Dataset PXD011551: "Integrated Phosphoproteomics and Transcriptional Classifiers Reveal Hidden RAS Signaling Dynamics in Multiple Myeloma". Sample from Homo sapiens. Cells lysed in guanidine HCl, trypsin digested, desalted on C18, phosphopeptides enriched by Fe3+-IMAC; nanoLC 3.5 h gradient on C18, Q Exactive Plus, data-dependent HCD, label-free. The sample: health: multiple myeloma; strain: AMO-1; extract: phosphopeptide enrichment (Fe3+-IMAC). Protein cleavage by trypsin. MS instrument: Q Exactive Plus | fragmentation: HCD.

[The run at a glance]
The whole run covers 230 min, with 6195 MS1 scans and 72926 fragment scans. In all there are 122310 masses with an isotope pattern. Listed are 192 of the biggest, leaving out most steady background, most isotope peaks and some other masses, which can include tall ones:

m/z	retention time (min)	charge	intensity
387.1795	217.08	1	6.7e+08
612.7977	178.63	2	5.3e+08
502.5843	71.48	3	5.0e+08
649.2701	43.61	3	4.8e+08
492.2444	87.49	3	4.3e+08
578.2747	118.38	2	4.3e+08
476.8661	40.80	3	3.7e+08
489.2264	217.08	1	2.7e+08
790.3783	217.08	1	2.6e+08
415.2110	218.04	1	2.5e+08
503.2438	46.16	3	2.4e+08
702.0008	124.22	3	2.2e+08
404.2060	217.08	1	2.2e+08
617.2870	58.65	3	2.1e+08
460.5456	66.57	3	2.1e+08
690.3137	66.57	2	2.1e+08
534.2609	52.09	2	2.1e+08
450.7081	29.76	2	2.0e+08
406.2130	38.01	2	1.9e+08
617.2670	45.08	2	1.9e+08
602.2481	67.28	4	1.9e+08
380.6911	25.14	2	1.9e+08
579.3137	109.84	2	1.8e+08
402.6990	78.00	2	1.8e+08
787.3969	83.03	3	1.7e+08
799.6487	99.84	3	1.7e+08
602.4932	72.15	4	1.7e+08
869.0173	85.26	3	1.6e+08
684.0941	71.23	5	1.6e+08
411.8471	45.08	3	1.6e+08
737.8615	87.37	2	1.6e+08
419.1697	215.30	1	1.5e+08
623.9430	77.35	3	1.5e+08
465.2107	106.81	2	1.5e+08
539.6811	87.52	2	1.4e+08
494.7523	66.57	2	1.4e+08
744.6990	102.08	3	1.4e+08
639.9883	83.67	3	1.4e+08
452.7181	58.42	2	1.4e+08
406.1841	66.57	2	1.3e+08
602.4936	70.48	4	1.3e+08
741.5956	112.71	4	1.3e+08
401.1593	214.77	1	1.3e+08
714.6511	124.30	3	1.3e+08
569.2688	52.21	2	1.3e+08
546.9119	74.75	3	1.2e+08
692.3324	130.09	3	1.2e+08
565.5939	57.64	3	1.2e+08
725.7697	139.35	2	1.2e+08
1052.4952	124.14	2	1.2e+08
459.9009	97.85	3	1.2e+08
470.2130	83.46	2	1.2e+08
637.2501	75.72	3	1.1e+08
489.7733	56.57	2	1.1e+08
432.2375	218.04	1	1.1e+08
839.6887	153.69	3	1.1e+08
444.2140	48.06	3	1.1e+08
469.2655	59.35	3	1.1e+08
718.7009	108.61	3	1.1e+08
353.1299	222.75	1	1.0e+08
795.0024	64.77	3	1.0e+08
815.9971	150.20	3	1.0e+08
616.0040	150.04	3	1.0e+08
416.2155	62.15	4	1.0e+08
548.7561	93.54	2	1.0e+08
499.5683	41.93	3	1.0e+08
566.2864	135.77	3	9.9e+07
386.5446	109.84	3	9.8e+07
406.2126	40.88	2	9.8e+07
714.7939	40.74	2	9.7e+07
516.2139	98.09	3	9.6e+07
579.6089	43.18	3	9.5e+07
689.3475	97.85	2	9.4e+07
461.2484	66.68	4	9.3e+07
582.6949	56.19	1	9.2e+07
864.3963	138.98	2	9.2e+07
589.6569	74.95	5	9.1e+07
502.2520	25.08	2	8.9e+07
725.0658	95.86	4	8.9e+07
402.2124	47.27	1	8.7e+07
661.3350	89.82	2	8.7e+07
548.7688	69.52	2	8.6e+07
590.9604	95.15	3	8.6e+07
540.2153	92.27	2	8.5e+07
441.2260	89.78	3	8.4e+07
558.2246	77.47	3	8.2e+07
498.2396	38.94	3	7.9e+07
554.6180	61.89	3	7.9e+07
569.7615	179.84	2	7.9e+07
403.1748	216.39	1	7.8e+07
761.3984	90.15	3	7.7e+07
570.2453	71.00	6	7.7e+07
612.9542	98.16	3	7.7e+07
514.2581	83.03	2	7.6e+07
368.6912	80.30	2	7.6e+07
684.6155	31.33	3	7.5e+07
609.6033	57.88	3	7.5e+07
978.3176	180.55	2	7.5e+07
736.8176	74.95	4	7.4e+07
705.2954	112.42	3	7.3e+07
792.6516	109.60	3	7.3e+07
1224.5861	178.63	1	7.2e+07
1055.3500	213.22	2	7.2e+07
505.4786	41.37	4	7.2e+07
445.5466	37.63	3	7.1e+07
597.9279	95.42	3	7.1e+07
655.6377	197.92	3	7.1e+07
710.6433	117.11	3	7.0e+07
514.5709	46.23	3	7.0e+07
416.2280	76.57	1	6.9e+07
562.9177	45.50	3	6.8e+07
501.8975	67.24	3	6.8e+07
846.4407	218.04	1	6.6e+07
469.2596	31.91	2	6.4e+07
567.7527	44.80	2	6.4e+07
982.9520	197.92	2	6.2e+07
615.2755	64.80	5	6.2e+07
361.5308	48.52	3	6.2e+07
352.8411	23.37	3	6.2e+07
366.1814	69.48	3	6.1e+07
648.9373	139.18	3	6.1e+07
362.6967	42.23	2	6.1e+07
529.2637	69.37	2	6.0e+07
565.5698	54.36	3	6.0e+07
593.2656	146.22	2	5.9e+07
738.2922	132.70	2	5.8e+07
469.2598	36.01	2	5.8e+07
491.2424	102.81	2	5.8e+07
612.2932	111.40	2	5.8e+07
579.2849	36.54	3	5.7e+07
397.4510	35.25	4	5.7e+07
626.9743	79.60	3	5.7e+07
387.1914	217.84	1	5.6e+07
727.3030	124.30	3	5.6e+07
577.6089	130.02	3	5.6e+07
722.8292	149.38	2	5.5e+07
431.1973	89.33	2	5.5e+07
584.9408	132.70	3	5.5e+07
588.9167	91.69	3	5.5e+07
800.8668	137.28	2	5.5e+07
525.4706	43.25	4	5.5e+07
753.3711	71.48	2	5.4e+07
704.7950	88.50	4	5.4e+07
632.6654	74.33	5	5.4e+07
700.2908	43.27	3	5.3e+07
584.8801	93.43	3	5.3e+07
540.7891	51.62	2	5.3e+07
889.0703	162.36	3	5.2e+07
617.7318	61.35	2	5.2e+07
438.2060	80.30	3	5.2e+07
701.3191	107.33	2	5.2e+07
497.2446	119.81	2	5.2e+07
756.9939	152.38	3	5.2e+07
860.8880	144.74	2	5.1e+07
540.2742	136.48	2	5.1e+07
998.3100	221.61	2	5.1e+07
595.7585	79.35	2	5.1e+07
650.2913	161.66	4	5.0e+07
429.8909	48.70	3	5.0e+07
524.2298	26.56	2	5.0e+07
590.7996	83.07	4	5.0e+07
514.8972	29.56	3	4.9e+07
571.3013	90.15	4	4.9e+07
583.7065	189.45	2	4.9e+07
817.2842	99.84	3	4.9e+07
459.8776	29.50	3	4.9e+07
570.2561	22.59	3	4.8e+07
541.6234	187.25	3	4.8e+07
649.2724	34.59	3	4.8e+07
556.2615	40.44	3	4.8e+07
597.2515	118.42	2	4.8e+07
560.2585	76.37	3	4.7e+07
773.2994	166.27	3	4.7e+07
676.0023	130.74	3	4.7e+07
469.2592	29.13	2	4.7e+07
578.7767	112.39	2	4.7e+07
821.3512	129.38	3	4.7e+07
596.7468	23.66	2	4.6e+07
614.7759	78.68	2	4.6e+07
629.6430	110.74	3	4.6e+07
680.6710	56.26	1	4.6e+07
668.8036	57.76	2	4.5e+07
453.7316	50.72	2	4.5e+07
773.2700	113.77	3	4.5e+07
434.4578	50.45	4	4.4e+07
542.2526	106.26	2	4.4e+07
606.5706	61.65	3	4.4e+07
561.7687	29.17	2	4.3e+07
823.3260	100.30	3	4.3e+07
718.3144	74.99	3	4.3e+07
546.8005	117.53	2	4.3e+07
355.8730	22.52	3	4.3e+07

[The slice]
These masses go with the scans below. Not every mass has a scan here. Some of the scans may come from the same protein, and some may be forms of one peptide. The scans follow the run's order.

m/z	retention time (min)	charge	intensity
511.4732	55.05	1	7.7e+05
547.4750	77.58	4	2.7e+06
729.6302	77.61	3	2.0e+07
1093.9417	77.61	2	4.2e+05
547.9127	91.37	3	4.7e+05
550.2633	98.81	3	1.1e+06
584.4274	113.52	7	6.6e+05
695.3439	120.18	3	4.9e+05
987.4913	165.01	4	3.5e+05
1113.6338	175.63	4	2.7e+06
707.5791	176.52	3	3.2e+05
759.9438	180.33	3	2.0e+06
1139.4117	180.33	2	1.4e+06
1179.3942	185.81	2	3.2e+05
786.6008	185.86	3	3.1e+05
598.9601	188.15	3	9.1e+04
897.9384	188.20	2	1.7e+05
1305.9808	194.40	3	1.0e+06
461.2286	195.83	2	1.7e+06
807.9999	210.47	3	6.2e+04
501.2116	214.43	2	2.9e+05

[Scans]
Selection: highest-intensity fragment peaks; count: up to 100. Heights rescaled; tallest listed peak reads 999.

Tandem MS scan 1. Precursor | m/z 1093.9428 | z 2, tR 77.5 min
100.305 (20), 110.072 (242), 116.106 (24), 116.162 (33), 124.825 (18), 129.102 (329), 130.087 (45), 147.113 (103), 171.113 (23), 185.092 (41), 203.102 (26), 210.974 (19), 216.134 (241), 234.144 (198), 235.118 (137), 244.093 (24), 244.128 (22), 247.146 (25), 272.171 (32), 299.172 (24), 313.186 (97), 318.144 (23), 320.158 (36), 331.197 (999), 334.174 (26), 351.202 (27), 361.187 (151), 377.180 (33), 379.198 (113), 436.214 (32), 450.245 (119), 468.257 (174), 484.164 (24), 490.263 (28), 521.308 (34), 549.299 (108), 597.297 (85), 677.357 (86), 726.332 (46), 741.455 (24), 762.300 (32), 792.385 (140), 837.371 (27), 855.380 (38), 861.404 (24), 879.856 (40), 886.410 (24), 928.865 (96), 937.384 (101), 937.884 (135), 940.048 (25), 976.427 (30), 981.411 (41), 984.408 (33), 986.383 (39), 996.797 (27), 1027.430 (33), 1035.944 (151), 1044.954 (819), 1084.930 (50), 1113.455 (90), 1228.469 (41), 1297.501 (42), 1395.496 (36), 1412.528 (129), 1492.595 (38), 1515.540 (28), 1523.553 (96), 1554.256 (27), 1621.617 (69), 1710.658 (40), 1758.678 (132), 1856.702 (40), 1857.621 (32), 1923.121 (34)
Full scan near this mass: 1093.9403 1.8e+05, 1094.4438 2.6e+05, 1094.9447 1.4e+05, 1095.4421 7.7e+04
Possible sequences:
1. SKYGLQDS(ph)DEEEEEHPSK | firm
Protein: Nuclear pore complex protein Nup98-Nup96 (NUP98, P52948)
Fragment matches: [(110.07, "immonium H"), (129.10, "y1-H2O"), (130.09, "y1-NH3"), (147.11, "y1"), (171.11, "internal-GL"), (185.09, "internal-PS"), (216.13, "b2"), (234.14, "y2"), (235.12, "internal-HP"), (244.09, "internal-QD"), (299.17, "internal-GLQ"), (313.19, "y3-H2O"), (331.20, "y3"), (334.17, "internal-YGL"), (351.20, "a3"), (361.19, "b3-H2O"), (379.20, "b3"), (436.21, "b4"), (450.25, "y4-H2O"), (468.26, "y4"), (521.31, "a5"), (549.30, "b5"), (597.30, "y5"), (677.36, "b6"), (726.33, "y6"), (792.39, "b7"), (837.37, "y7-H2O"), (855.38, "y7"), (861.40, "b8-H3PO4"), (879.86, "b15-H3PO4 2+"), (928.87, "b15 2+"), (937.38, "y16-H3PO4 2+"), (937.88, "y16-H3PO4 2+ isotope"), (976.43, "b9-H3PO4"), (984.41, "y8"), (986.38, "y16 2+"), (1044.95, "prec-H3PO4 2+"), (1084.93, "prec-H2O 2+"), (1113.46, "y9"), (1297.50, "y11-H3PO4"), (1395.50, "y11"), (1412.53, "y12-H3PO4"), (1492.60, "b13-H3PO4"), (1758.68, "b15-H3PO4"), (1856.70, "b15")]

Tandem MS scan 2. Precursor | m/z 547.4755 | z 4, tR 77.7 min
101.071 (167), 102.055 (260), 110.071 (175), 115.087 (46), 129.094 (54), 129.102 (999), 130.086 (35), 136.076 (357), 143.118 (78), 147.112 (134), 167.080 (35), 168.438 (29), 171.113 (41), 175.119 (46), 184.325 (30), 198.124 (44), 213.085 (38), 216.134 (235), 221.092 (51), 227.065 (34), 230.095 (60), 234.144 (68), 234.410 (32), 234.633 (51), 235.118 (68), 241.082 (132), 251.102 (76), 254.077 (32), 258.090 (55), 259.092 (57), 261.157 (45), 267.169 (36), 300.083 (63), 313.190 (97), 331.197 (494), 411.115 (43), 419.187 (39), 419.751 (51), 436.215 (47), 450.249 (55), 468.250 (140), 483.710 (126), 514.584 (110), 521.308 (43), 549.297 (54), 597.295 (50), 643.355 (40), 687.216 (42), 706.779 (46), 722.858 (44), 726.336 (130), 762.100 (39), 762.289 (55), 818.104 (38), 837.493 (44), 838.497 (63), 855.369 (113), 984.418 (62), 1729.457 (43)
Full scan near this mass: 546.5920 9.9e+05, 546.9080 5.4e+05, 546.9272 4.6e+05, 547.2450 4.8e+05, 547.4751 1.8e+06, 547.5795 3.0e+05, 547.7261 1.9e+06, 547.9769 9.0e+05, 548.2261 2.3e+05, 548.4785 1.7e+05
Same neutral mass as scan 1, in a different charge state and at about the same time. Shared peaks include that scan's y1, y2, y3, y4, y5, y6, y7 and y8.
Possible sequences:
1. SKYGLQDS(ph)DEEEEEHPSK | firm
Protein: Nuclear pore complex protein Nup98-Nup96 (NUP98, P52948)
Fragment matches: [(101.07, "immonium Q"), (102.06, "immonium E"), (110.07, "immonium H"), (129.10, "y1-H2O"), (130.09, "y1-NH3"), (136.08, "immonium Y"), (143.12, "internal-GL-CO"), (147.11, "y1"), (171.11, "internal-GL"), (198.12, "b2-H2O"), (216.13, "b2"), (221.09, "internal-YG"), (234.14, "y2"), (234.63, "y4 2+"), (235.12, "internal-HP"), (241.08, "internal-EE-H2O"), (259.09, "internal-EE"), (313.19, "y3-H2O"), (331.20, "y3"), (419.19, "b4-NH3"), (436.22, "b4"), (450.25, "y4-H2O"), (468.25, "y4"), (483.71, "y8-H2O 2+"), (521.31, "a5"), (549.30, "b5"), (597.30, "y5"), (706.78, "y12-H3PO4 2+"), (726.34, "y6"), (855.37, "y7"), (984.42, "y8")]

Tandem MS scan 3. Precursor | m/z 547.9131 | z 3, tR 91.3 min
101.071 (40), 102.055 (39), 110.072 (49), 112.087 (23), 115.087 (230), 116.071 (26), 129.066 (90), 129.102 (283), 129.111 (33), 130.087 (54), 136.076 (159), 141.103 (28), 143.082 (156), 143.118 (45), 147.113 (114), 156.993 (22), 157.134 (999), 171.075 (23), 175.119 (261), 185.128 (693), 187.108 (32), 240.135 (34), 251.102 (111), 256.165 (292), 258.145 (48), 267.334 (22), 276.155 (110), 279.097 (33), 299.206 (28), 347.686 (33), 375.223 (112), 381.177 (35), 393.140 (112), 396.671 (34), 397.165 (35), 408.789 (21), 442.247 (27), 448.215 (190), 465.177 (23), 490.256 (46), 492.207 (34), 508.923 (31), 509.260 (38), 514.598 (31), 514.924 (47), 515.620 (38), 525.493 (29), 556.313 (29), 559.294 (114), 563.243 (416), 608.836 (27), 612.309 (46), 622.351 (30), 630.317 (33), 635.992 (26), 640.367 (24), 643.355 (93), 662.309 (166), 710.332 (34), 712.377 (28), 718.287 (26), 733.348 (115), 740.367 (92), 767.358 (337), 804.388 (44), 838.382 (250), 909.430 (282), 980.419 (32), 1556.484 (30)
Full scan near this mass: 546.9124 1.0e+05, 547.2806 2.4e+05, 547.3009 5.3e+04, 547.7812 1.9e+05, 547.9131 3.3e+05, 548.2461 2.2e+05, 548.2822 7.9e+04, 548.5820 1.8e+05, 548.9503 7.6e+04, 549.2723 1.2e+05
Possible sequences:
1. ASRS(ph)LDGAAAVDSADR | tentative
2. AS(ph)RSLDGAAAVDSADR | speculative
Positional isomers that this scan does not fully resolve.
Protein: Protein 4.1 (EPB41, P11171)
Fragment matches (top candidate): [(112.09, "immonium R-NH3"), (175.12, "y1"), (448.22, "y4"), (563.24, "y5"), (612.31, "b6-H3PO4"), (662.31, "y6"), (733.35, "y7"), (740.37, "b8-H3PO4"), (804.39, "y8"), (980.42, "b10")]
Probably co-isolated: ALAAGGYDVEK (2+, m/z 547.28): y1 147.11, b2 185.13, b3 256.17, y2 276.16, y3 375.22, y6 710.33, y7 767.36, y9 909.43

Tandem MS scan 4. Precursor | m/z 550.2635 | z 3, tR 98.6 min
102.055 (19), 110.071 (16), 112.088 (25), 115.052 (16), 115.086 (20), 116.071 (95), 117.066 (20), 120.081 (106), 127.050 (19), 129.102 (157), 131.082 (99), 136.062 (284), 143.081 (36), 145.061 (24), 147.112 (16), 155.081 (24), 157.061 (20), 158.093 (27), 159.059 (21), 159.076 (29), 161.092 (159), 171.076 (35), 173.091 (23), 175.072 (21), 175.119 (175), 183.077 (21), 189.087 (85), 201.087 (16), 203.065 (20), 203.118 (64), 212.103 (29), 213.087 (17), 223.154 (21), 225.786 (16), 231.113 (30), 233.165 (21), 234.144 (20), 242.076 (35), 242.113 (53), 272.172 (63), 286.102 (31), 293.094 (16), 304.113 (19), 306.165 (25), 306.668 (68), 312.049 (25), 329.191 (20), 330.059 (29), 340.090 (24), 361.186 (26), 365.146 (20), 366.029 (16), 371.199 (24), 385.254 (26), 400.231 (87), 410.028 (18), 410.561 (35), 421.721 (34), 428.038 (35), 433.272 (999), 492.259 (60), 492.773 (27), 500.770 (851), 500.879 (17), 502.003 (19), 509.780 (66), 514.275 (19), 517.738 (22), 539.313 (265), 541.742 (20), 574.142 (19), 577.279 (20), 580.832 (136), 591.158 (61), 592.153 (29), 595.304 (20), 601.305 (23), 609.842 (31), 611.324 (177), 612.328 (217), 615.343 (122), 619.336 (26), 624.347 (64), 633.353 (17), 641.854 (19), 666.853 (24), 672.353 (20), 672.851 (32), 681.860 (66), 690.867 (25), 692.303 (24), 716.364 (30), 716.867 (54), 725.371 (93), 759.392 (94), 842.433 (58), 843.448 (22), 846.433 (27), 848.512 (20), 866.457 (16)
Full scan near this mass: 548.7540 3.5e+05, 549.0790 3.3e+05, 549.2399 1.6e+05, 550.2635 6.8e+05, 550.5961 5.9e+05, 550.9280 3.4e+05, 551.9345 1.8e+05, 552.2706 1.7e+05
Possible sequences:
1. TSDST(ph)PDPQRVPLR | good
Protein: Nuclear pore complex protein Nup98-Nup96 (NUP98, P52948)
Fragment matches: [(112.09, "immonium R-NH3"), (158.09, "y1-NH3"), (161.09, "a2"), (171.08, "b2-H2O"), (175.12, "y1"), (189.09, "b2"), (286.10, "b3-H2O"), (304.11, "b3"), (385.25, "y3"), (433.27, "y7 2+"), (539.31, "y9 2+"), (580.83, "y10-H3PO4 2+"), (624.35, "y11-H3PO4 2+"), (681.86, "y12-H3PO4 2+"), (725.37, "y13-H3PO4 2+"), (848.51, "y7-NH3")]

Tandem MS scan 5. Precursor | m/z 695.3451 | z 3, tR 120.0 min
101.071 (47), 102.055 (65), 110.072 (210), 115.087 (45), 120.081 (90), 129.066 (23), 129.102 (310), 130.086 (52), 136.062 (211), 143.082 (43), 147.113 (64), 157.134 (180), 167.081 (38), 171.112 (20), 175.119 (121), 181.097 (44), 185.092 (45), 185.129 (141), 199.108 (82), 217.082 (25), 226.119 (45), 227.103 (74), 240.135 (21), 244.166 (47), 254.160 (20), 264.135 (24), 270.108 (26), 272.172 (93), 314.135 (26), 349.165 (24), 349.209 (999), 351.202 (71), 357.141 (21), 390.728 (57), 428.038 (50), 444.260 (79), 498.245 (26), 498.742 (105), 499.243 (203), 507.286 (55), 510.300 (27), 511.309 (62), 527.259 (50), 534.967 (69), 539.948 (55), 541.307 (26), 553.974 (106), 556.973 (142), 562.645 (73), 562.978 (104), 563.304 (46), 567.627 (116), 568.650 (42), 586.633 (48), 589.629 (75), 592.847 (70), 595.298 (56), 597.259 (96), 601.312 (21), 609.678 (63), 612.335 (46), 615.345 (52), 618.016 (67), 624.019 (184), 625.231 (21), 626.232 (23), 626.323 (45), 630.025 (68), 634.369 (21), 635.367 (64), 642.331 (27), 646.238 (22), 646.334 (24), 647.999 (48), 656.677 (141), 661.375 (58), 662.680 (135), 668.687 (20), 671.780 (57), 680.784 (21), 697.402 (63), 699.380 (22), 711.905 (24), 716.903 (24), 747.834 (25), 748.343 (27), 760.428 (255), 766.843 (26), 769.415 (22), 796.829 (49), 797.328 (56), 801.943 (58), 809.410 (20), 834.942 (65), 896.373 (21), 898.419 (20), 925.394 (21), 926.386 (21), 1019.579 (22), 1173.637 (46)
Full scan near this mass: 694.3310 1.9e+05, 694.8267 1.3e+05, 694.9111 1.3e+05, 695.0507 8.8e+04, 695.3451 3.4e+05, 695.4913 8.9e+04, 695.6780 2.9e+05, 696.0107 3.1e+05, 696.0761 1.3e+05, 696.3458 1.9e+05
Possible sequences:
1. ALTT(ph)PTHYKLT(ph)PRPATR | fair
2. ALT(ph)TPTHYKLT(ph)PRPATR | speculative
Positional isomers that this scan does not fully resolve.
Protein: Nuclear pore complex protein Nup98-Nup96 (NUP98, P52948)
Fragment matches (top candidate): [(110.07, "immonium H"), (157.13, "a2"), (175.12, "y1"), (185.13, "b2"), (349.21, "y6 2+"), (390.73, "y7-H3PO4 2+"), (444.26, "y4"), (511.31, "y9-H3PO4 2+"), (592.85, "y10-H3PO4 2+"), (595.30, "b10-NH3 2+"), (661.38, "y11-H3PO4 2+"), (662.68, "prec-H3PO4 3+"), (697.40, "y6"), (711.91, "y12-H3PO4 2+"), (760.43, "y13-H3PO4 2+"), (809.41, "y13 2+")]

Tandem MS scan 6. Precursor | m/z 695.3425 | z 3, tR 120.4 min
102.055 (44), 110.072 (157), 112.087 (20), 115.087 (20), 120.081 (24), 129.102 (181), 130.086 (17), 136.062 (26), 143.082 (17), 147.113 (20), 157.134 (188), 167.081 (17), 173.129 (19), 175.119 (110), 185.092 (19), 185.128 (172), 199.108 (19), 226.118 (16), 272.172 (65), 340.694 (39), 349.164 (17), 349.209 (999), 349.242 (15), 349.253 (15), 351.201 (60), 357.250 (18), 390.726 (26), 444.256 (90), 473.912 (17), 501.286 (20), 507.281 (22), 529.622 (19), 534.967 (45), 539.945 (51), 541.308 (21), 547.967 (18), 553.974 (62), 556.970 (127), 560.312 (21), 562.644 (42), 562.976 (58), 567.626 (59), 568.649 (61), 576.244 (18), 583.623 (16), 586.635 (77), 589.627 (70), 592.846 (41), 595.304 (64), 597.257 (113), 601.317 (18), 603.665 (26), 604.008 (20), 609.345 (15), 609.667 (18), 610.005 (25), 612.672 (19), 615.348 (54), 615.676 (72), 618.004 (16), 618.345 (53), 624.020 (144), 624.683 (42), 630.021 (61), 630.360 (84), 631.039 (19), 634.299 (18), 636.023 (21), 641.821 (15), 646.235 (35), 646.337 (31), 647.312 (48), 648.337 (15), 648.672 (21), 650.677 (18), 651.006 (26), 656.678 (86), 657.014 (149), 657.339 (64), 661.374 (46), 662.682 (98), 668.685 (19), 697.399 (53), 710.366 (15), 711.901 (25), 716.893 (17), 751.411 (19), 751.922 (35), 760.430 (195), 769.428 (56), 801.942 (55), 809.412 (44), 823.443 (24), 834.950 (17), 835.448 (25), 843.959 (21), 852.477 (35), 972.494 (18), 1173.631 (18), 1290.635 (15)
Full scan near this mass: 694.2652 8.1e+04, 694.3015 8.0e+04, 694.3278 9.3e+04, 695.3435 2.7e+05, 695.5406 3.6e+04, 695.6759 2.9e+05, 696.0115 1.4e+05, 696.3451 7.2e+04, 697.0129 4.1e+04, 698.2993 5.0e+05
Possible sequences:
1. ALTT(ph)PTHYKLT(ph)PRPATR | fair
2. ALT(ph)TPTHYKLT(ph)PRPATR | speculative
Positional isomers that this scan does not fully resolve.
Protein: Nuclear pore complex protein Nup98-Nup96 (NUP98, P52948)
Fragment matches (top candidate): [(110.07, "immonium H"), (112.09, "immonium R-NH3"), (157.13, "a2"), (175.12, "y1"), (185.13, "b2"), (199.11, "internal-PT"), (340.69, "y6-NH3 2+"), (349.21, "y6 2+"), (390.73, "y7-H3PO4 2+"), (444.26, "y4"), (560.31, "y9 2+"), (592.85, "y10-H3PO4 2+"), (661.37, "y11-H3PO4 2+"), (662.68, "prec-H3PO4 3+"), (710.37, "y11 2+"), (711.90, "y12-H3PO4 2+"), (760.43, "y13-H3PO4 2+"), (809.41, "y13 2+")]

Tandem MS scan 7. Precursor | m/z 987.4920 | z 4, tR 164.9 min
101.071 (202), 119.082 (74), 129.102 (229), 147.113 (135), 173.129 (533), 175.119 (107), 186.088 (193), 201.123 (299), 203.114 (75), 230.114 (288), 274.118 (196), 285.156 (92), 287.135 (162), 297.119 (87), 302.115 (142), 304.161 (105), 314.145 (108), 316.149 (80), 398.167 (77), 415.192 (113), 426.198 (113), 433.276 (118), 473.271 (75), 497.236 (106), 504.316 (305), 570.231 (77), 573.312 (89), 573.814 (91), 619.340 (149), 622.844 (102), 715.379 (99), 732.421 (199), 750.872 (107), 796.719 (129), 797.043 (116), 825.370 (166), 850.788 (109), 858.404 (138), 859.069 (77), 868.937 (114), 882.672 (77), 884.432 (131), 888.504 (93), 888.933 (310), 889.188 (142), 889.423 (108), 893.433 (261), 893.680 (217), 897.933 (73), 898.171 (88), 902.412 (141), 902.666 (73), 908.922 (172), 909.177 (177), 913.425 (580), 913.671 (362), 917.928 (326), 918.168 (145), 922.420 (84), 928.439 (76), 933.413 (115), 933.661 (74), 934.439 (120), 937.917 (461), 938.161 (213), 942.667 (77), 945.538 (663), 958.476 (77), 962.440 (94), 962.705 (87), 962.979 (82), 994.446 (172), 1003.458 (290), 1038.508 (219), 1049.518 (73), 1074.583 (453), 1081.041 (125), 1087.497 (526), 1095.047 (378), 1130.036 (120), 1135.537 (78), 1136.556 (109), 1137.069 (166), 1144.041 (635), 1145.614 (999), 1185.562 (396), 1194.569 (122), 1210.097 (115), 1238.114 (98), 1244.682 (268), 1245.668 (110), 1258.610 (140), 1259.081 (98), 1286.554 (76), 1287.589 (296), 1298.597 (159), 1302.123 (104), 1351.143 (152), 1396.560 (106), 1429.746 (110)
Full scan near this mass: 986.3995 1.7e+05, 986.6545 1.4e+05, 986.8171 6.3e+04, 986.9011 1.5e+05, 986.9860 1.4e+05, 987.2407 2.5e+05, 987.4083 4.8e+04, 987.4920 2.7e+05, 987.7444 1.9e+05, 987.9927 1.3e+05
Possible sequences:
1. SLDGAAAVDSADRS(ph)PRPTSAPAITQGQVAEGGVLDASAKK via the M+2 peak | fair
2. SLDGAAAVDS(ph)ADRSPRPTSAPAITQGQVAEGGVLDASAKK via the M+2 peak | speculative
3. SLDGAAAVDSADRSPRPTS(ph)APAITQGQVAEGGVLDASAKK via the M+2 peak | speculative
Positional isomers that this scan does not fully resolve.
Protein: Protein 4.1 (EPB41, P11171)
Fragment matches (top candidate): [(101.07, "immonium Q"), (129.10, "y1-H2O"), (147.11, "y1"), (173.13, "a2"), (186.09, "internal-QG"), (201.12, "b2"), (230.11, "internal-TQ"), (285.16, "internal-GQV"), (287.14, "internal-TQG"), (314.15, "internal-QGQ"), (316.15, "b3"), (415.19, "internal-TQGQ"), (426.20, "b5-H2O"), (433.28, "y4"), (473.27, "y10 2+"), (497.24, "b6-H2O"), (504.32, "y5"), (573.31, "y12 2+"), (573.81, "y12 2+ isotope"), (619.34, "y6"), (622.84, "y13 2+"), (715.38, "y15 2+"), (732.42, "y7"), (796.72, "b24 3+"), (825.37, "b16 2+"), (858.40, "b26 3+"), (888.50, "y9"), (945.54, "y10"), (994.45, "b20-H2O 2+"), (1003.46, "b20 2+"), (1038.51, "b22-H3PO4 2+"), (1074.58, "y11"), (1087.50, "b22 2+"), (1095.05, "b23-H3PO4 2+"), (1135.54, "b23-NH3 2+"), (1144.04, "b23 2+"), (1145.61, "y12"), (1185.56, "b24-H2O 2+"), (1194.57, "b24 2+"), (1238.11, "b26-H3PO4 2+"), (1244.68, "y13"), (1258.61, "b25 2+"), (1298.60, "b14-H3PO4"), (1302.12, "b27-H3PO4 2+"), (1351.14, "b27 2+"), (1396.56, "b14"), (1429.75, "y15")]

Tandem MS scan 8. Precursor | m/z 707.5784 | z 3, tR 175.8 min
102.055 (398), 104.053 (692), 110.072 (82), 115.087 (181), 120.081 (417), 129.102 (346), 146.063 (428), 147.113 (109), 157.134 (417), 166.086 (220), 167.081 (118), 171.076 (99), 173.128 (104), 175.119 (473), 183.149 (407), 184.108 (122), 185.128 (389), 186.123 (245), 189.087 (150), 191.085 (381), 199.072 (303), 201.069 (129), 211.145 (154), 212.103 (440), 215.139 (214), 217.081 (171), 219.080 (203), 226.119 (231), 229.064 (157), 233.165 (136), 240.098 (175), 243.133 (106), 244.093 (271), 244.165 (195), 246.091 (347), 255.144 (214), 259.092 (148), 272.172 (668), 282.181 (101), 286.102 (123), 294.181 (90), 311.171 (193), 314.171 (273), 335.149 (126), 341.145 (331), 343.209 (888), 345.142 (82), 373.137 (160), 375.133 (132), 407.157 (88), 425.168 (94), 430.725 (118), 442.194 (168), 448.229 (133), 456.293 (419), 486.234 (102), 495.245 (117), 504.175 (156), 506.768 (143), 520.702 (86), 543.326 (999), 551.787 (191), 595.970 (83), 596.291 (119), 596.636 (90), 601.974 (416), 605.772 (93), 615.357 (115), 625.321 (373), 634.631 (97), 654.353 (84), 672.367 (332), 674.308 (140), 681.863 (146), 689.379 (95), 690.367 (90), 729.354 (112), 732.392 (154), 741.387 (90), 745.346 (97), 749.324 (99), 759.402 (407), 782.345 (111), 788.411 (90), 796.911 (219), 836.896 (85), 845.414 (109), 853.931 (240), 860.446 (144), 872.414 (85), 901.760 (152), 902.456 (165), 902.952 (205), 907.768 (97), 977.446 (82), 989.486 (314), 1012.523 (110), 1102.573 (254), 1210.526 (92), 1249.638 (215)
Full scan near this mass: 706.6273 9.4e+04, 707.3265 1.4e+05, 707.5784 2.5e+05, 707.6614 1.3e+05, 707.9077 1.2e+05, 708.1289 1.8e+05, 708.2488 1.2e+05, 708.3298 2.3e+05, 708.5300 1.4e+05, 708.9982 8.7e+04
Possible sequences:
1. MNEEIS(ph)S(ph)DS(ph)ESESLAPR | good
Protein: U3 small nucleolar RNA-interacting protein 2 (RRP9, O43818)
Fragment matches: [(102.06, "immonium E"), (104.05, "immonium M"), (175.12, "y1"), (229.06, "b2-NH3"), (246.09, "b2"), (255.14, "y2-NH3"), (272.17, "y2"), (282.18, "internal-LAP"), (343.21, "y3"), (373.14, "internal-NEE"), (375.13, "b3"), (456.29, "y4"), (504.18, "b4"), (543.33, "y5"), (654.35, "y6-H2O"), (672.37, "y6"), (741.39, "y7-H2O"), (759.40, "y7")]

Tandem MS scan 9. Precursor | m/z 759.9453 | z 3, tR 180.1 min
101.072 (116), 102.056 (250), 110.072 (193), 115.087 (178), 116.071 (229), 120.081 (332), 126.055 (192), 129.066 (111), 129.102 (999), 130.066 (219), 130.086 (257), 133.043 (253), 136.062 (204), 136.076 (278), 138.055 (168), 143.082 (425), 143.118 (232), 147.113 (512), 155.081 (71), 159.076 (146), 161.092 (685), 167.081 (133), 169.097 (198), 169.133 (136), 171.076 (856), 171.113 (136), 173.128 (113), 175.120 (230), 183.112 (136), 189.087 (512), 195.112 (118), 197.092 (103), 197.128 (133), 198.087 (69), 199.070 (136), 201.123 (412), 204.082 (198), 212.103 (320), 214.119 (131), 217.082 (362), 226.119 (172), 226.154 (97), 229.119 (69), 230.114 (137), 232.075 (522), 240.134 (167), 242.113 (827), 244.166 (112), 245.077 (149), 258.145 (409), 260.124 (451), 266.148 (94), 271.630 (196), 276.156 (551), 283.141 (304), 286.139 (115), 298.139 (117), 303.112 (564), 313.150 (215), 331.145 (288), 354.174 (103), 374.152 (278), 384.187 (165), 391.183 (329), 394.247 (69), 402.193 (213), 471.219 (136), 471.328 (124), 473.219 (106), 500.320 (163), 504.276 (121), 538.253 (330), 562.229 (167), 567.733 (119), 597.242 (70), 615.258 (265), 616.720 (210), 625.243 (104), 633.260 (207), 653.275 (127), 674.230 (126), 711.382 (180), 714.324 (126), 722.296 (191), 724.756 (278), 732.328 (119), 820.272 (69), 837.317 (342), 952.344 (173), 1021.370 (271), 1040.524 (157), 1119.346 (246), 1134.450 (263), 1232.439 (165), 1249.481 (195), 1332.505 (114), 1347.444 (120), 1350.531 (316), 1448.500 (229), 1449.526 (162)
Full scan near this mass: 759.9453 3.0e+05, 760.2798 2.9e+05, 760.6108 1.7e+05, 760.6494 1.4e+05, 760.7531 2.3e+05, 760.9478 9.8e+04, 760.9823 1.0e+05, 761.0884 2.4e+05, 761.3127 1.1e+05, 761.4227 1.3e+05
Possible sequences:
1. TSAAAC(cam)AVTDLS(ph)DDS(ph)DFDEK | firm
Protein: Something about silencing protein 10 (UTP3, Q9NQZ2)
Fragment matches: [(102.06, "immonium E"), (115.09, "internal-AA-CO"), (120.08, "immonium F"), (129.10, "y1-H2O"), (130.07, "y2-NH3 2+"), (130.09, "y1-NH3"), (133.04, "immonium C(cam)"), (143.08, "internal-AA"), (143.12, "internal-AV-CO"), (147.11, "y1"), (159.08, "internal-SA"), (161.09, "a2"), (171.08, "b2-H2O"), (171.11, "internal-AV"), (173.13, "internal-VT-CO"), (183.11, "internal-VT-H2O"), (189.09, "b2"), (199.07, "internal-TD-H2O"), (201.12, "internal-VT"), (204.08, "internal-AC(cam)-CO"), (212.10, "internal-SAA-H2O"), (214.12, "internal-AAA"), (217.08, "internal-TD"), (229.12, "internal-DL"), (230.11, "internal-SAA"), (232.08, "internal-AC(cam)"), (242.11, "b3-H2O"), (245.08, "internal-DE"), (258.15, "y2-H2O"), (260.12, "b3"), (276.16, "y2"), (303.11, "internal-AAC(cam)"), (313.15, "b4-H2O"), (331.15, "internal-C(cam)AV"), (374.15, "y3-NH3"), (384.19, "b5-H2O"), (391.18, "y3"), (402.19, "b5"), (538.25, "y4"), (562.23, "b6"), (615.26, "b7-H2O"), (616.72, "y10-H3PO4 2+"), (633.26, "b7"), (653.28, "y5"), (674.23, "y11-H3PO4 2+"), (714.32, "b8-H2O"), (722.30, "y6-H3PO4"), (724.76, "y12-H3PO4 2+"), (732.33, "b8"), (820.27, "y6"), (837.32, "y7-H3PO4"), (952.34, "y8-H3PO4"), (1119.35, "y9-H3PO4"), (1232.44, "y10-H3PO4"), (1347.44, "y11-H3PO4"), (1448.50, "y12-H3PO4")]

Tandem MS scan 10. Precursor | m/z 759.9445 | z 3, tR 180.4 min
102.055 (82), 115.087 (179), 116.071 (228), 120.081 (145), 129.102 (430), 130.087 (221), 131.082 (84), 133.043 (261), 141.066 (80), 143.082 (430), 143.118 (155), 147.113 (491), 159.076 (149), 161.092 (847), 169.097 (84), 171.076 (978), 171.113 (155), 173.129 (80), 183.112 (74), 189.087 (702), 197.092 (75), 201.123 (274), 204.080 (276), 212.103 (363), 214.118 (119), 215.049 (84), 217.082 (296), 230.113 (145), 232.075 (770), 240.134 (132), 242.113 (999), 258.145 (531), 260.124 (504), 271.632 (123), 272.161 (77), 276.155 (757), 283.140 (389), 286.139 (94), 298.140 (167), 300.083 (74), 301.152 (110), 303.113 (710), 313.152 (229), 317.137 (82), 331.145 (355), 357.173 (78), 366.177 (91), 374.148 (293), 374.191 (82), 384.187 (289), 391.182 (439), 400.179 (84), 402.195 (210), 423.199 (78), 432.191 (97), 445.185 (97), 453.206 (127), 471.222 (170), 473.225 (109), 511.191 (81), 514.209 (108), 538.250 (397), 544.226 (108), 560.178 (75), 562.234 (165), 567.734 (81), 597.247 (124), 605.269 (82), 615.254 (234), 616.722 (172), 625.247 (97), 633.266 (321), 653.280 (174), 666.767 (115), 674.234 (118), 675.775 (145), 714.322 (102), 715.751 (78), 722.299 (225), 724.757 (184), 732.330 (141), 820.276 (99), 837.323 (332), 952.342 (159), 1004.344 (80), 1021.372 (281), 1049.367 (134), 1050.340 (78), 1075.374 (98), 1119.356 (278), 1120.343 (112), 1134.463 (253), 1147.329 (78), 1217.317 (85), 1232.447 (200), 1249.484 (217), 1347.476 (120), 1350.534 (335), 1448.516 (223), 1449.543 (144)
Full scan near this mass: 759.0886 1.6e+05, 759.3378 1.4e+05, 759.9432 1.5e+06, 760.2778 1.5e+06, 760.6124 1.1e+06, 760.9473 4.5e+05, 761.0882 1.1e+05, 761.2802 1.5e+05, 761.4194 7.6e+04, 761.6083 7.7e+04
Same precursor as scan 9 and at about the same time. Recurring here: scan 9's b7, b8, y1, y2, y3, y4, y5 and y6.
Possible sequences:
1. TSAAAC(cam)AVTDLS(ph)DDS(ph)DFDEK | firm
Protein: Something about silencing protein 10 (UTP3, Q9NQZ2)
Fragment matches: [(102.06, "immonium E"), (115.09, "internal-AA-CO"), (120.08, "immonium F"), (129.10, "y1-H2O"), (130.09, "y1-NH3"), (131.08, "internal-SA-CO"), (133.04, "immonium C(cam)"), (141.07, "internal-SA-H2O"), (143.08, "internal-AA"), (143.12, "internal-AV-CO"), (147.11, "y1"), (159.08, "internal-SA"), (161.09, "a2"), (171.08, "b2-H2O"), (171.11, "internal-AV"), (173.13, "internal-VT-CO"), (183.11, "internal-VT-H2O"), (189.09, "b2"), (201.12, "internal-VT"), (204.08, "internal-AC(cam)-CO"), (212.10, "internal-SAA-H2O"), (214.12, "internal-AAA"), (217.08, "internal-TD"), (230.11, "internal-SAA"), (232.08, "internal-AC(cam)"), (242.11, "b3-H2O"), (258.15, "y2-H2O"), (260.12, "b3"), (272.16, "internal-AVT"), (276.16, "y2"), (301.15, "internal-SAAA"), (303.11, "internal-AAC(cam)"), (313.15, "b4-H2O"), (331.15, "internal-C(cam)AV"), (374.15, "internal-AAAC(cam)"), (384.19, "b5-H2O"), (391.18, "y3"), (402.20, "b5"), (432.19, "internal-C(cam)AVT"), (538.25, "y4"), (560.18, "y9-H3PO4 2+"), (562.23, "b6"), (605.27, "a7"), (615.25, "b7-H2O"), (616.72, "y10-H3PO4 2+"), (633.27, "b7"), (653.28, "y5"), (674.23, "y11-H3PO4 2+"), (714.32, "b8-H2O"), (722.30, "y6-H3PO4"), (724.76, "y12-H3PO4 2+"), (732.33, "b8"), (820.28, "y6"), (837.32, "y7-H3PO4"), (1119.36, "y9-H3PO4"), (1448.52, "y12-H3PO4")]

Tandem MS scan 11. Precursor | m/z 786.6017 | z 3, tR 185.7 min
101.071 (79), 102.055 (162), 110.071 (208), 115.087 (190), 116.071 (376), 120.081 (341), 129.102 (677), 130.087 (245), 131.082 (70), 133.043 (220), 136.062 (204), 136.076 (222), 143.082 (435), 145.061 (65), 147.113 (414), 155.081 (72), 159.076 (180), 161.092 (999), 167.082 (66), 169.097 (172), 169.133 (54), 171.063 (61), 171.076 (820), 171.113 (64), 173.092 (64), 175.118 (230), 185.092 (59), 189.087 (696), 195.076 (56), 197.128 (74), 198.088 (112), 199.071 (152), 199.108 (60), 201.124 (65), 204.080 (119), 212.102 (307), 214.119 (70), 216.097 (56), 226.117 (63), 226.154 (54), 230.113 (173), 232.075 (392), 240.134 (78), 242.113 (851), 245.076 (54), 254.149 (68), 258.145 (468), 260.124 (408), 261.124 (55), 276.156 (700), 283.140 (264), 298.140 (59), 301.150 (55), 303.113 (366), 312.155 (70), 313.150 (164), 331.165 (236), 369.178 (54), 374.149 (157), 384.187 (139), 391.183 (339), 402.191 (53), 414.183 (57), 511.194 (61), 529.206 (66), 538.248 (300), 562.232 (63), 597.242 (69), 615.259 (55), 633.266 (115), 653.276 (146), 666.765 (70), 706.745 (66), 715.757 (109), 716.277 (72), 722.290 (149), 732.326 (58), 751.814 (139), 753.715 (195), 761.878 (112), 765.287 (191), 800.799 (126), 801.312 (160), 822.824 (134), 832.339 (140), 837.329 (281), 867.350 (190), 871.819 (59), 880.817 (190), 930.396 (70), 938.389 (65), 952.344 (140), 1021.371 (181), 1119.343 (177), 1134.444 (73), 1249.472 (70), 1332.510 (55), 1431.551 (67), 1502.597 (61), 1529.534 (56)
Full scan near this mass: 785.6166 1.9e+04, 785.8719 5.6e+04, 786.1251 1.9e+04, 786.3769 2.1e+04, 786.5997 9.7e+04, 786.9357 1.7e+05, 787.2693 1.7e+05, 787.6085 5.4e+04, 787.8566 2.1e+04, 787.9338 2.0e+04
Against scan 9, the neutral mass is about 79.97 Da heavier. The peaks in common include that scan's b6, b7, b8, y1, y2, y3, y4 and y5.
Possible sequences:
1. TSAAAC(cam)AVT(ph)DLS(ph)DDS(ph)DFDEK | firm
Protein: Something about silencing protein 10 (UTP3, Q9NQZ2)
Fragment matches: [(102.06, "immonium E"), (115.09, "internal-AA-CO"), (120.08, "immonium F"), (129.10, "y1-H2O"), (130.09, "y1-NH3"), (131.08, "internal-SA-CO"), (133.04, "immonium C(cam)"), (143.08, "internal-AA"), (147.11, "y1"), (159.08, "internal-SA"), (161.09, "a2"), (171.08, "b2-H2O"), (171.11, "internal-AV"), (189.09, "b2"), (204.08, "internal-AC(cam)-CO"), (212.10, "internal-SAA-H2O"), (214.12, "internal-AAA"), (230.11, "internal-SAA"), (232.08, "internal-AC(cam)"), (242.11, "b3-H2O"), (245.08, "internal-DE"), (258.15, "y2-H2O"), (260.12, "b3"), (276.16, "y2"), (301.15, "internal-SAAA"), (303.11, "internal-AAC(cam)"), (313.15, "b4-H2O"), (331.17, "b4"), (374.15, "internal-AAAC(cam)"), (384.19, "b5-H2O"), (391.18, "y3"), (538.25, "y4"), (562.23, "b6"), (615.26, "b7-H2O"), (633.27, "b7"), (653.28, "y5"), (732.33, "b8"), (837.33, "y7-H3PO4"), (930.40, "b10-H3PO4"), (952.34, "y8-H3PO4"), (1119.34, "y9-H3PO4")]

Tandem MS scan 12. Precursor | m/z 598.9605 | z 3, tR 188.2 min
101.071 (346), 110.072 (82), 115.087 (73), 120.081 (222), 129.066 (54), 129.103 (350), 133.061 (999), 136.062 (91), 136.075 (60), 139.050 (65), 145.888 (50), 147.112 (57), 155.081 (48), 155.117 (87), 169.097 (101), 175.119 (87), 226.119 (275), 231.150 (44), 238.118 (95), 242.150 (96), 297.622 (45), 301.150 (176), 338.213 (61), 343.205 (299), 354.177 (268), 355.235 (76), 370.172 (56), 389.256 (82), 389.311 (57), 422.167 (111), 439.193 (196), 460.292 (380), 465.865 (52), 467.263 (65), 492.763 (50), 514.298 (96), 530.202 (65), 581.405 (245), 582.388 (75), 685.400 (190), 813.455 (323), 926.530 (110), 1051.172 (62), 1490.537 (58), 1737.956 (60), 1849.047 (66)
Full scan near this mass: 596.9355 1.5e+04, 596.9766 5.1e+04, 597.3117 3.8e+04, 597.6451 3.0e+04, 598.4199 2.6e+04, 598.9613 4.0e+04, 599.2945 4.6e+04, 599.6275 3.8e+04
Possible sequences:
1. KLFAPQQILQC(cam)S(ph)PAN | firm
Protein: Thymidine kinase, cytosolic (TK1, P04183)
Fragment matches: [(101.07, "immonium Q"), (120.08, "immonium F"), (133.06, "y1"), (169.10, "internal-AP"), (226.12, "internal-PQ"), (242.15, "internal-QI"), (301.15, "y3"), (343.21, "b6 2+"), (354.18, "internal-PQQ"), (355.24, "internal-QIL"), (370.17, "y4-H3PO4"), (389.26, "b3"), (460.29, "b4"), (467.26, "internal-PQQI"), (530.20, "y5-H3PO4"), (685.40, "b6"), (813.46, "b7"), (926.53, "b8")]

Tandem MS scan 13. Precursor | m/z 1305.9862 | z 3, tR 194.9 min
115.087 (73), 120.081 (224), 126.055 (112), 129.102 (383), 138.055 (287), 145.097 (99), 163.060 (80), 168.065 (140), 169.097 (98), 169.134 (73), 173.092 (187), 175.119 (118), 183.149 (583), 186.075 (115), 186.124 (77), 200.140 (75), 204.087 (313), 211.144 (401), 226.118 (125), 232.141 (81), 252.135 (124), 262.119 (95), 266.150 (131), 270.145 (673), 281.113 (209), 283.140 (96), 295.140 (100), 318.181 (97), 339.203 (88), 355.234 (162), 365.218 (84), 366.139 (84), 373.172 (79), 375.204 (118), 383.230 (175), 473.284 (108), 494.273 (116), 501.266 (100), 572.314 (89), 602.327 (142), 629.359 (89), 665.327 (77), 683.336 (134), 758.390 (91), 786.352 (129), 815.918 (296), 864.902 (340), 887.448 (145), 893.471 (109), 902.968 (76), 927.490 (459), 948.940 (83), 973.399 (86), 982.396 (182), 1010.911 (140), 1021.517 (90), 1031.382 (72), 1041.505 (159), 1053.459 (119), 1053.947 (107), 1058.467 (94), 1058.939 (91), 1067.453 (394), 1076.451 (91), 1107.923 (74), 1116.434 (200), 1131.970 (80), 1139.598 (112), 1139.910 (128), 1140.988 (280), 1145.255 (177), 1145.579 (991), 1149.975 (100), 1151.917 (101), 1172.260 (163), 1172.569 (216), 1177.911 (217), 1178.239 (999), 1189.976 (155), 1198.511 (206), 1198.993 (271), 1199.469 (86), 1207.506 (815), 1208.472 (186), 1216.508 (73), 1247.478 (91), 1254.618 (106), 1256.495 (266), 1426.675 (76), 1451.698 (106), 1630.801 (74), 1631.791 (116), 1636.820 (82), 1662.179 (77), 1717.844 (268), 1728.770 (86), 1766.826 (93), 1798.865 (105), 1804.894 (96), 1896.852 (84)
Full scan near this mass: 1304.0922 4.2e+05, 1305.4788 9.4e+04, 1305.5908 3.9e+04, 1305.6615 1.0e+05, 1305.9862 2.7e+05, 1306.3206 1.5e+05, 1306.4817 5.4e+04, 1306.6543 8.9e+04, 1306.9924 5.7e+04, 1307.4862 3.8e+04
Possible sequences:
1. TAPLPPASQTTPLQMALNGKPAPPPQSQS(ph)PEVEQLGR via the M+2 peak | tentative
2. TAPLPPASQTTPLQMALN(deam)GKPAPPPQS(ph)QSPEVEQLGR via the M+1 peak | speculative
3. TAPLPPASQTTPLQMALNGKPAPPPQS(ph)QSPEVEQLGR via the M+2 peak | speculative
Protein: Nuclear pore complex protein Nup98-Nup96 (NUP98, P52948)
Fragment matches (top candidate): [(145.10, "a2"), (173.09, "b2"), (175.12, "y1"), (232.14, "y2"), (252.14, "b3-H2O"), (266.15, "internal-PPA"), (270.15, "b3"), (339.20, "internal-PLQ"), (355.23, "a4"), (365.22, "b4-H2O"), (383.23, "b4"), (473.28, "y4"), (602.33, "y5"), (815.92, "y15-H3PO4 2+"), (864.90, "y15 2+"), (927.49, "y8"), (948.94, "y17 2+"), (1041.51, "y19 2+"), (1145.58, "b12-NH3"), (1717.84, "y32 2+")]

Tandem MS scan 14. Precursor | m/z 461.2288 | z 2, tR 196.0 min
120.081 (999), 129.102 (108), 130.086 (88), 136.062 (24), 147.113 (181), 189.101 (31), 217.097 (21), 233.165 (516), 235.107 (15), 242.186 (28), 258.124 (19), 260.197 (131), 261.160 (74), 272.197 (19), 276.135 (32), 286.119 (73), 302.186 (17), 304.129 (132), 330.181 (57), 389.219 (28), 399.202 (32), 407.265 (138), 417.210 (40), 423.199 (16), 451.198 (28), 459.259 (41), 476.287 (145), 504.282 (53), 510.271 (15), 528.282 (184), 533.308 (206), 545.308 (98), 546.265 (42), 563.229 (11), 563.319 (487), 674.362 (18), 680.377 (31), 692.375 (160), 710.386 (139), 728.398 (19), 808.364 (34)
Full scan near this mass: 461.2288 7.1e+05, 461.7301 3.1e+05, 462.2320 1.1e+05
Possible sequences:
1. LFSS(ph)FLK | fair
2. LFS(ph)SFLK | speculative
Positional isomers that this scan does not fully resolve.
Protein: Protein 4.1 (EPB41, P11171)
Fragment matches (top candidate): [(120.08, "immonium F"), (129.10, "y1-H2O"), (130.09, "y1-NH3"), (147.11, "y1"), (217.10, "internal-FS-H2O"), (233.17, "a2"), (235.11, "internal-FS"), (242.19, "y2-H2O"), (260.20, "y2"), (261.16, "b2"), (330.18, "b3-H2O"), (407.27, "y3"), (417.21, "b4-H3PO4"), (476.29, "y4-H3PO4"), (563.32, "y5-H3PO4"), (710.39, "y6-H3PO4"), (808.36, "y6")]

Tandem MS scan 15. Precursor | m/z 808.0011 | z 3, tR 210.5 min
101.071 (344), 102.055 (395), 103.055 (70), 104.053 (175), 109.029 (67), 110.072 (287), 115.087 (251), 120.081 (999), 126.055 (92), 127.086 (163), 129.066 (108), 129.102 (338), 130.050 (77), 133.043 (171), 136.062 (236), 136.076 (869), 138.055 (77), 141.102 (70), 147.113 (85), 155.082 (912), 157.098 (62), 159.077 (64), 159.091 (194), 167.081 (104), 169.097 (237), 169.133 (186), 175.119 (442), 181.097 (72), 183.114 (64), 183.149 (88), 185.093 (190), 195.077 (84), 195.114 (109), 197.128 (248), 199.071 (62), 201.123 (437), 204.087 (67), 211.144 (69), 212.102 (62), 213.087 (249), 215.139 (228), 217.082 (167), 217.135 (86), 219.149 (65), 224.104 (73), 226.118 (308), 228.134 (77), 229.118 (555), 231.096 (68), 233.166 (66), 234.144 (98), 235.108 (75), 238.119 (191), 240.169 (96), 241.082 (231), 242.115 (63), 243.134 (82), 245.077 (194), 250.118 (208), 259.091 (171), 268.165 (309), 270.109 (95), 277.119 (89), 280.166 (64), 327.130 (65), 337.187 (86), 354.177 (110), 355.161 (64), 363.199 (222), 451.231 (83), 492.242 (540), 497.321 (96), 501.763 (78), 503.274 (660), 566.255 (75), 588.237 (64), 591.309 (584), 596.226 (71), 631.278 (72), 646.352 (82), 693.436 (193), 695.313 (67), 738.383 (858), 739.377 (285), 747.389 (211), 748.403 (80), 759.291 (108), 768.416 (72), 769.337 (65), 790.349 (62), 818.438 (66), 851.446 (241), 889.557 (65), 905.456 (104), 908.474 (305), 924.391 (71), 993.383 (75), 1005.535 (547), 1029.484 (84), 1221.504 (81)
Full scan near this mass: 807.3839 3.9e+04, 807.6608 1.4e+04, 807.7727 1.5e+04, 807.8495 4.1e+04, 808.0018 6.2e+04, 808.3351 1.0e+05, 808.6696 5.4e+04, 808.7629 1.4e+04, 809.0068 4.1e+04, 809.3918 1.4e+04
Possible sequences:
1. VEYAYS(ph)DNS(ph)LDPGLFVESTR | fair
2. VEY(ph)AYSDNS(ph)LDPGLFVESTR | speculative
3. VEYAY(ph)SDNS(ph)LDPGLFVESTR | speculative
Positional isomers that this scan does not fully resolve.
Protein: Max-like protein X (MLX, Q9UH92)
Fragment matches (top candidate): [(102.06, "immonium E"), (120.08, "immonium F"), (136.08, "immonium Y"), (175.12, "y1"), (201.12, "a2"), (229.12, "b2"), (268.17, "internal-PGL"), (270.11, "internal-DPG"), (363.20, "y3"), (492.24, "y4"), (503.27, "y9 2+"), (591.31, "y5"), (738.38, "y6"), (908.47, "y8"), (1005.54, "y9")]

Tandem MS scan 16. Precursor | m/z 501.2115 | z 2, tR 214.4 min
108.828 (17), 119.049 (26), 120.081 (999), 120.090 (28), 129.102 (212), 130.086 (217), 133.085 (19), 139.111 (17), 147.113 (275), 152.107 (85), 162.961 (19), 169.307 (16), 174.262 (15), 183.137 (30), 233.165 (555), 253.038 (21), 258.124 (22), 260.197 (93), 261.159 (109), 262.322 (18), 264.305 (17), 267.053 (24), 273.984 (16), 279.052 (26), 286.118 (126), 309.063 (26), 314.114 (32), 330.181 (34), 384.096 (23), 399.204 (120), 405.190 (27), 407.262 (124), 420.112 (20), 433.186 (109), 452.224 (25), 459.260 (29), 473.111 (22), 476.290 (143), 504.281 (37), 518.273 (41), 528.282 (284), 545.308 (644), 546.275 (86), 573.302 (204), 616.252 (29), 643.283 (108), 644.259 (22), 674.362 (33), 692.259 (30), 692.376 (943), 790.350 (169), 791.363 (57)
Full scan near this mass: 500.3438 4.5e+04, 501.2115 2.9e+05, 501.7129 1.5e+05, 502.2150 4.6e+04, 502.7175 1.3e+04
Possible sequences:
1. LFS(ph)S(ph)FLK | firm
Protein: Protein 4.1 (EPB41, P11171)
Fragment matches: [(120.08, "immonium F"), (129.10, "y1-H2O"), (130.09, "y1-NH3"), (147.11, "y1"), (233.17, "a2"), (260.20, "y2"), (261.16, "b2"), (330.18, "b3-H3PO4"), (407.26, "y3"), (452.22, "prec-H3PO4 2+"), (476.29, "y4-H3PO4"), (643.28, "y5-H3PO4"), (644.26, "b5-H3PO4"), (790.35, "y6-H3PO4")]

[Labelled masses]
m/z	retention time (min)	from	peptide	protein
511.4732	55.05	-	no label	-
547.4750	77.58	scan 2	SKYGLQDS(ph)DEEEEEHPSK	NUP98
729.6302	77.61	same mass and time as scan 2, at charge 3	SKYGLQDS(ph)DEEEEEHPSK	NUP98
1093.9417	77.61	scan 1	SKYGLQDS(ph)DEEEEEHPSK	NUP98
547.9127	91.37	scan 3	ASRS(ph)LDGAAAVDSADR (site uncertain)	EPB41
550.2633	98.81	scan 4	TSDST(ph)PDPQRVPLR	NUP98
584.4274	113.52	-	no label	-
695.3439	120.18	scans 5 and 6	ALTT(ph)PTHYKLT(ph)PRPATR (site uncertain)	NUP98
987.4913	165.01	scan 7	SLDGAAAVDSADRS(ph)PRPTSAPAITQGQVAEGGVLDASAKK via the M+2 peak (site uncertain)	EPB41
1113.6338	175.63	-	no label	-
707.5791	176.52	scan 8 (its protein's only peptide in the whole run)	MNEEIS(ph)S(ph)DS(ph)ESESLAPR	RRP9 (rests on one peptide)
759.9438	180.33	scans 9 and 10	TSAAAC(cam)AVTDLS(ph)DDS(ph)DFDEK	UTP3
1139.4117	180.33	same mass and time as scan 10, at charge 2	TSAAAC(cam)AVTDLS(ph)DDS(ph)DFDEK	UTP3
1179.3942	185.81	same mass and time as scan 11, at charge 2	TSAAAC(cam)AVT(ph)DLS(ph)DDS(ph)DFDEK	UTP3
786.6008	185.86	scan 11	TSAAAC(cam)AVT(ph)DLS(ph)DDS(ph)DFDEK	UTP3
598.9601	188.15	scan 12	KLFAPQQILQC(cam)S(ph)PAN	TK1
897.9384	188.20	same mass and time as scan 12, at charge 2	KLFAPQQILQC(cam)S(ph)PAN	TK1
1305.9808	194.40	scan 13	TAPLPPASQTTPLQMALNGKPAPPPQSQS(ph)PEVEQLGR via the M+2 peak (modification uncertain)	NUP98
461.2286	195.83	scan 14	LFSS(ph)FLK (site uncertain)	EPB41
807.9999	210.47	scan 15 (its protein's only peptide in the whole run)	VEYAYS(ph)DNS(ph)LDPGLFVESTR (site uncertain)	MLX (rests on one peptide)
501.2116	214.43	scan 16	LFS(ph)S(ph)FLK	EPB41

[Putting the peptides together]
- Scans 1, 2, 4, 5, 6 and 13: 4 peptides of Nuclear pore complex protein Nup98-Nup96 (NUP98, P52948). These scans cover residues 543-559, 881-898, 906-942 and 1768-1781 of its 1817 residues.
- Scans 3, 7, 14 and 16: 3 peptides of Protein 4.1 (EPB41, P11171). These scans cover residues 82-88 and 539-581 of its 864 residues.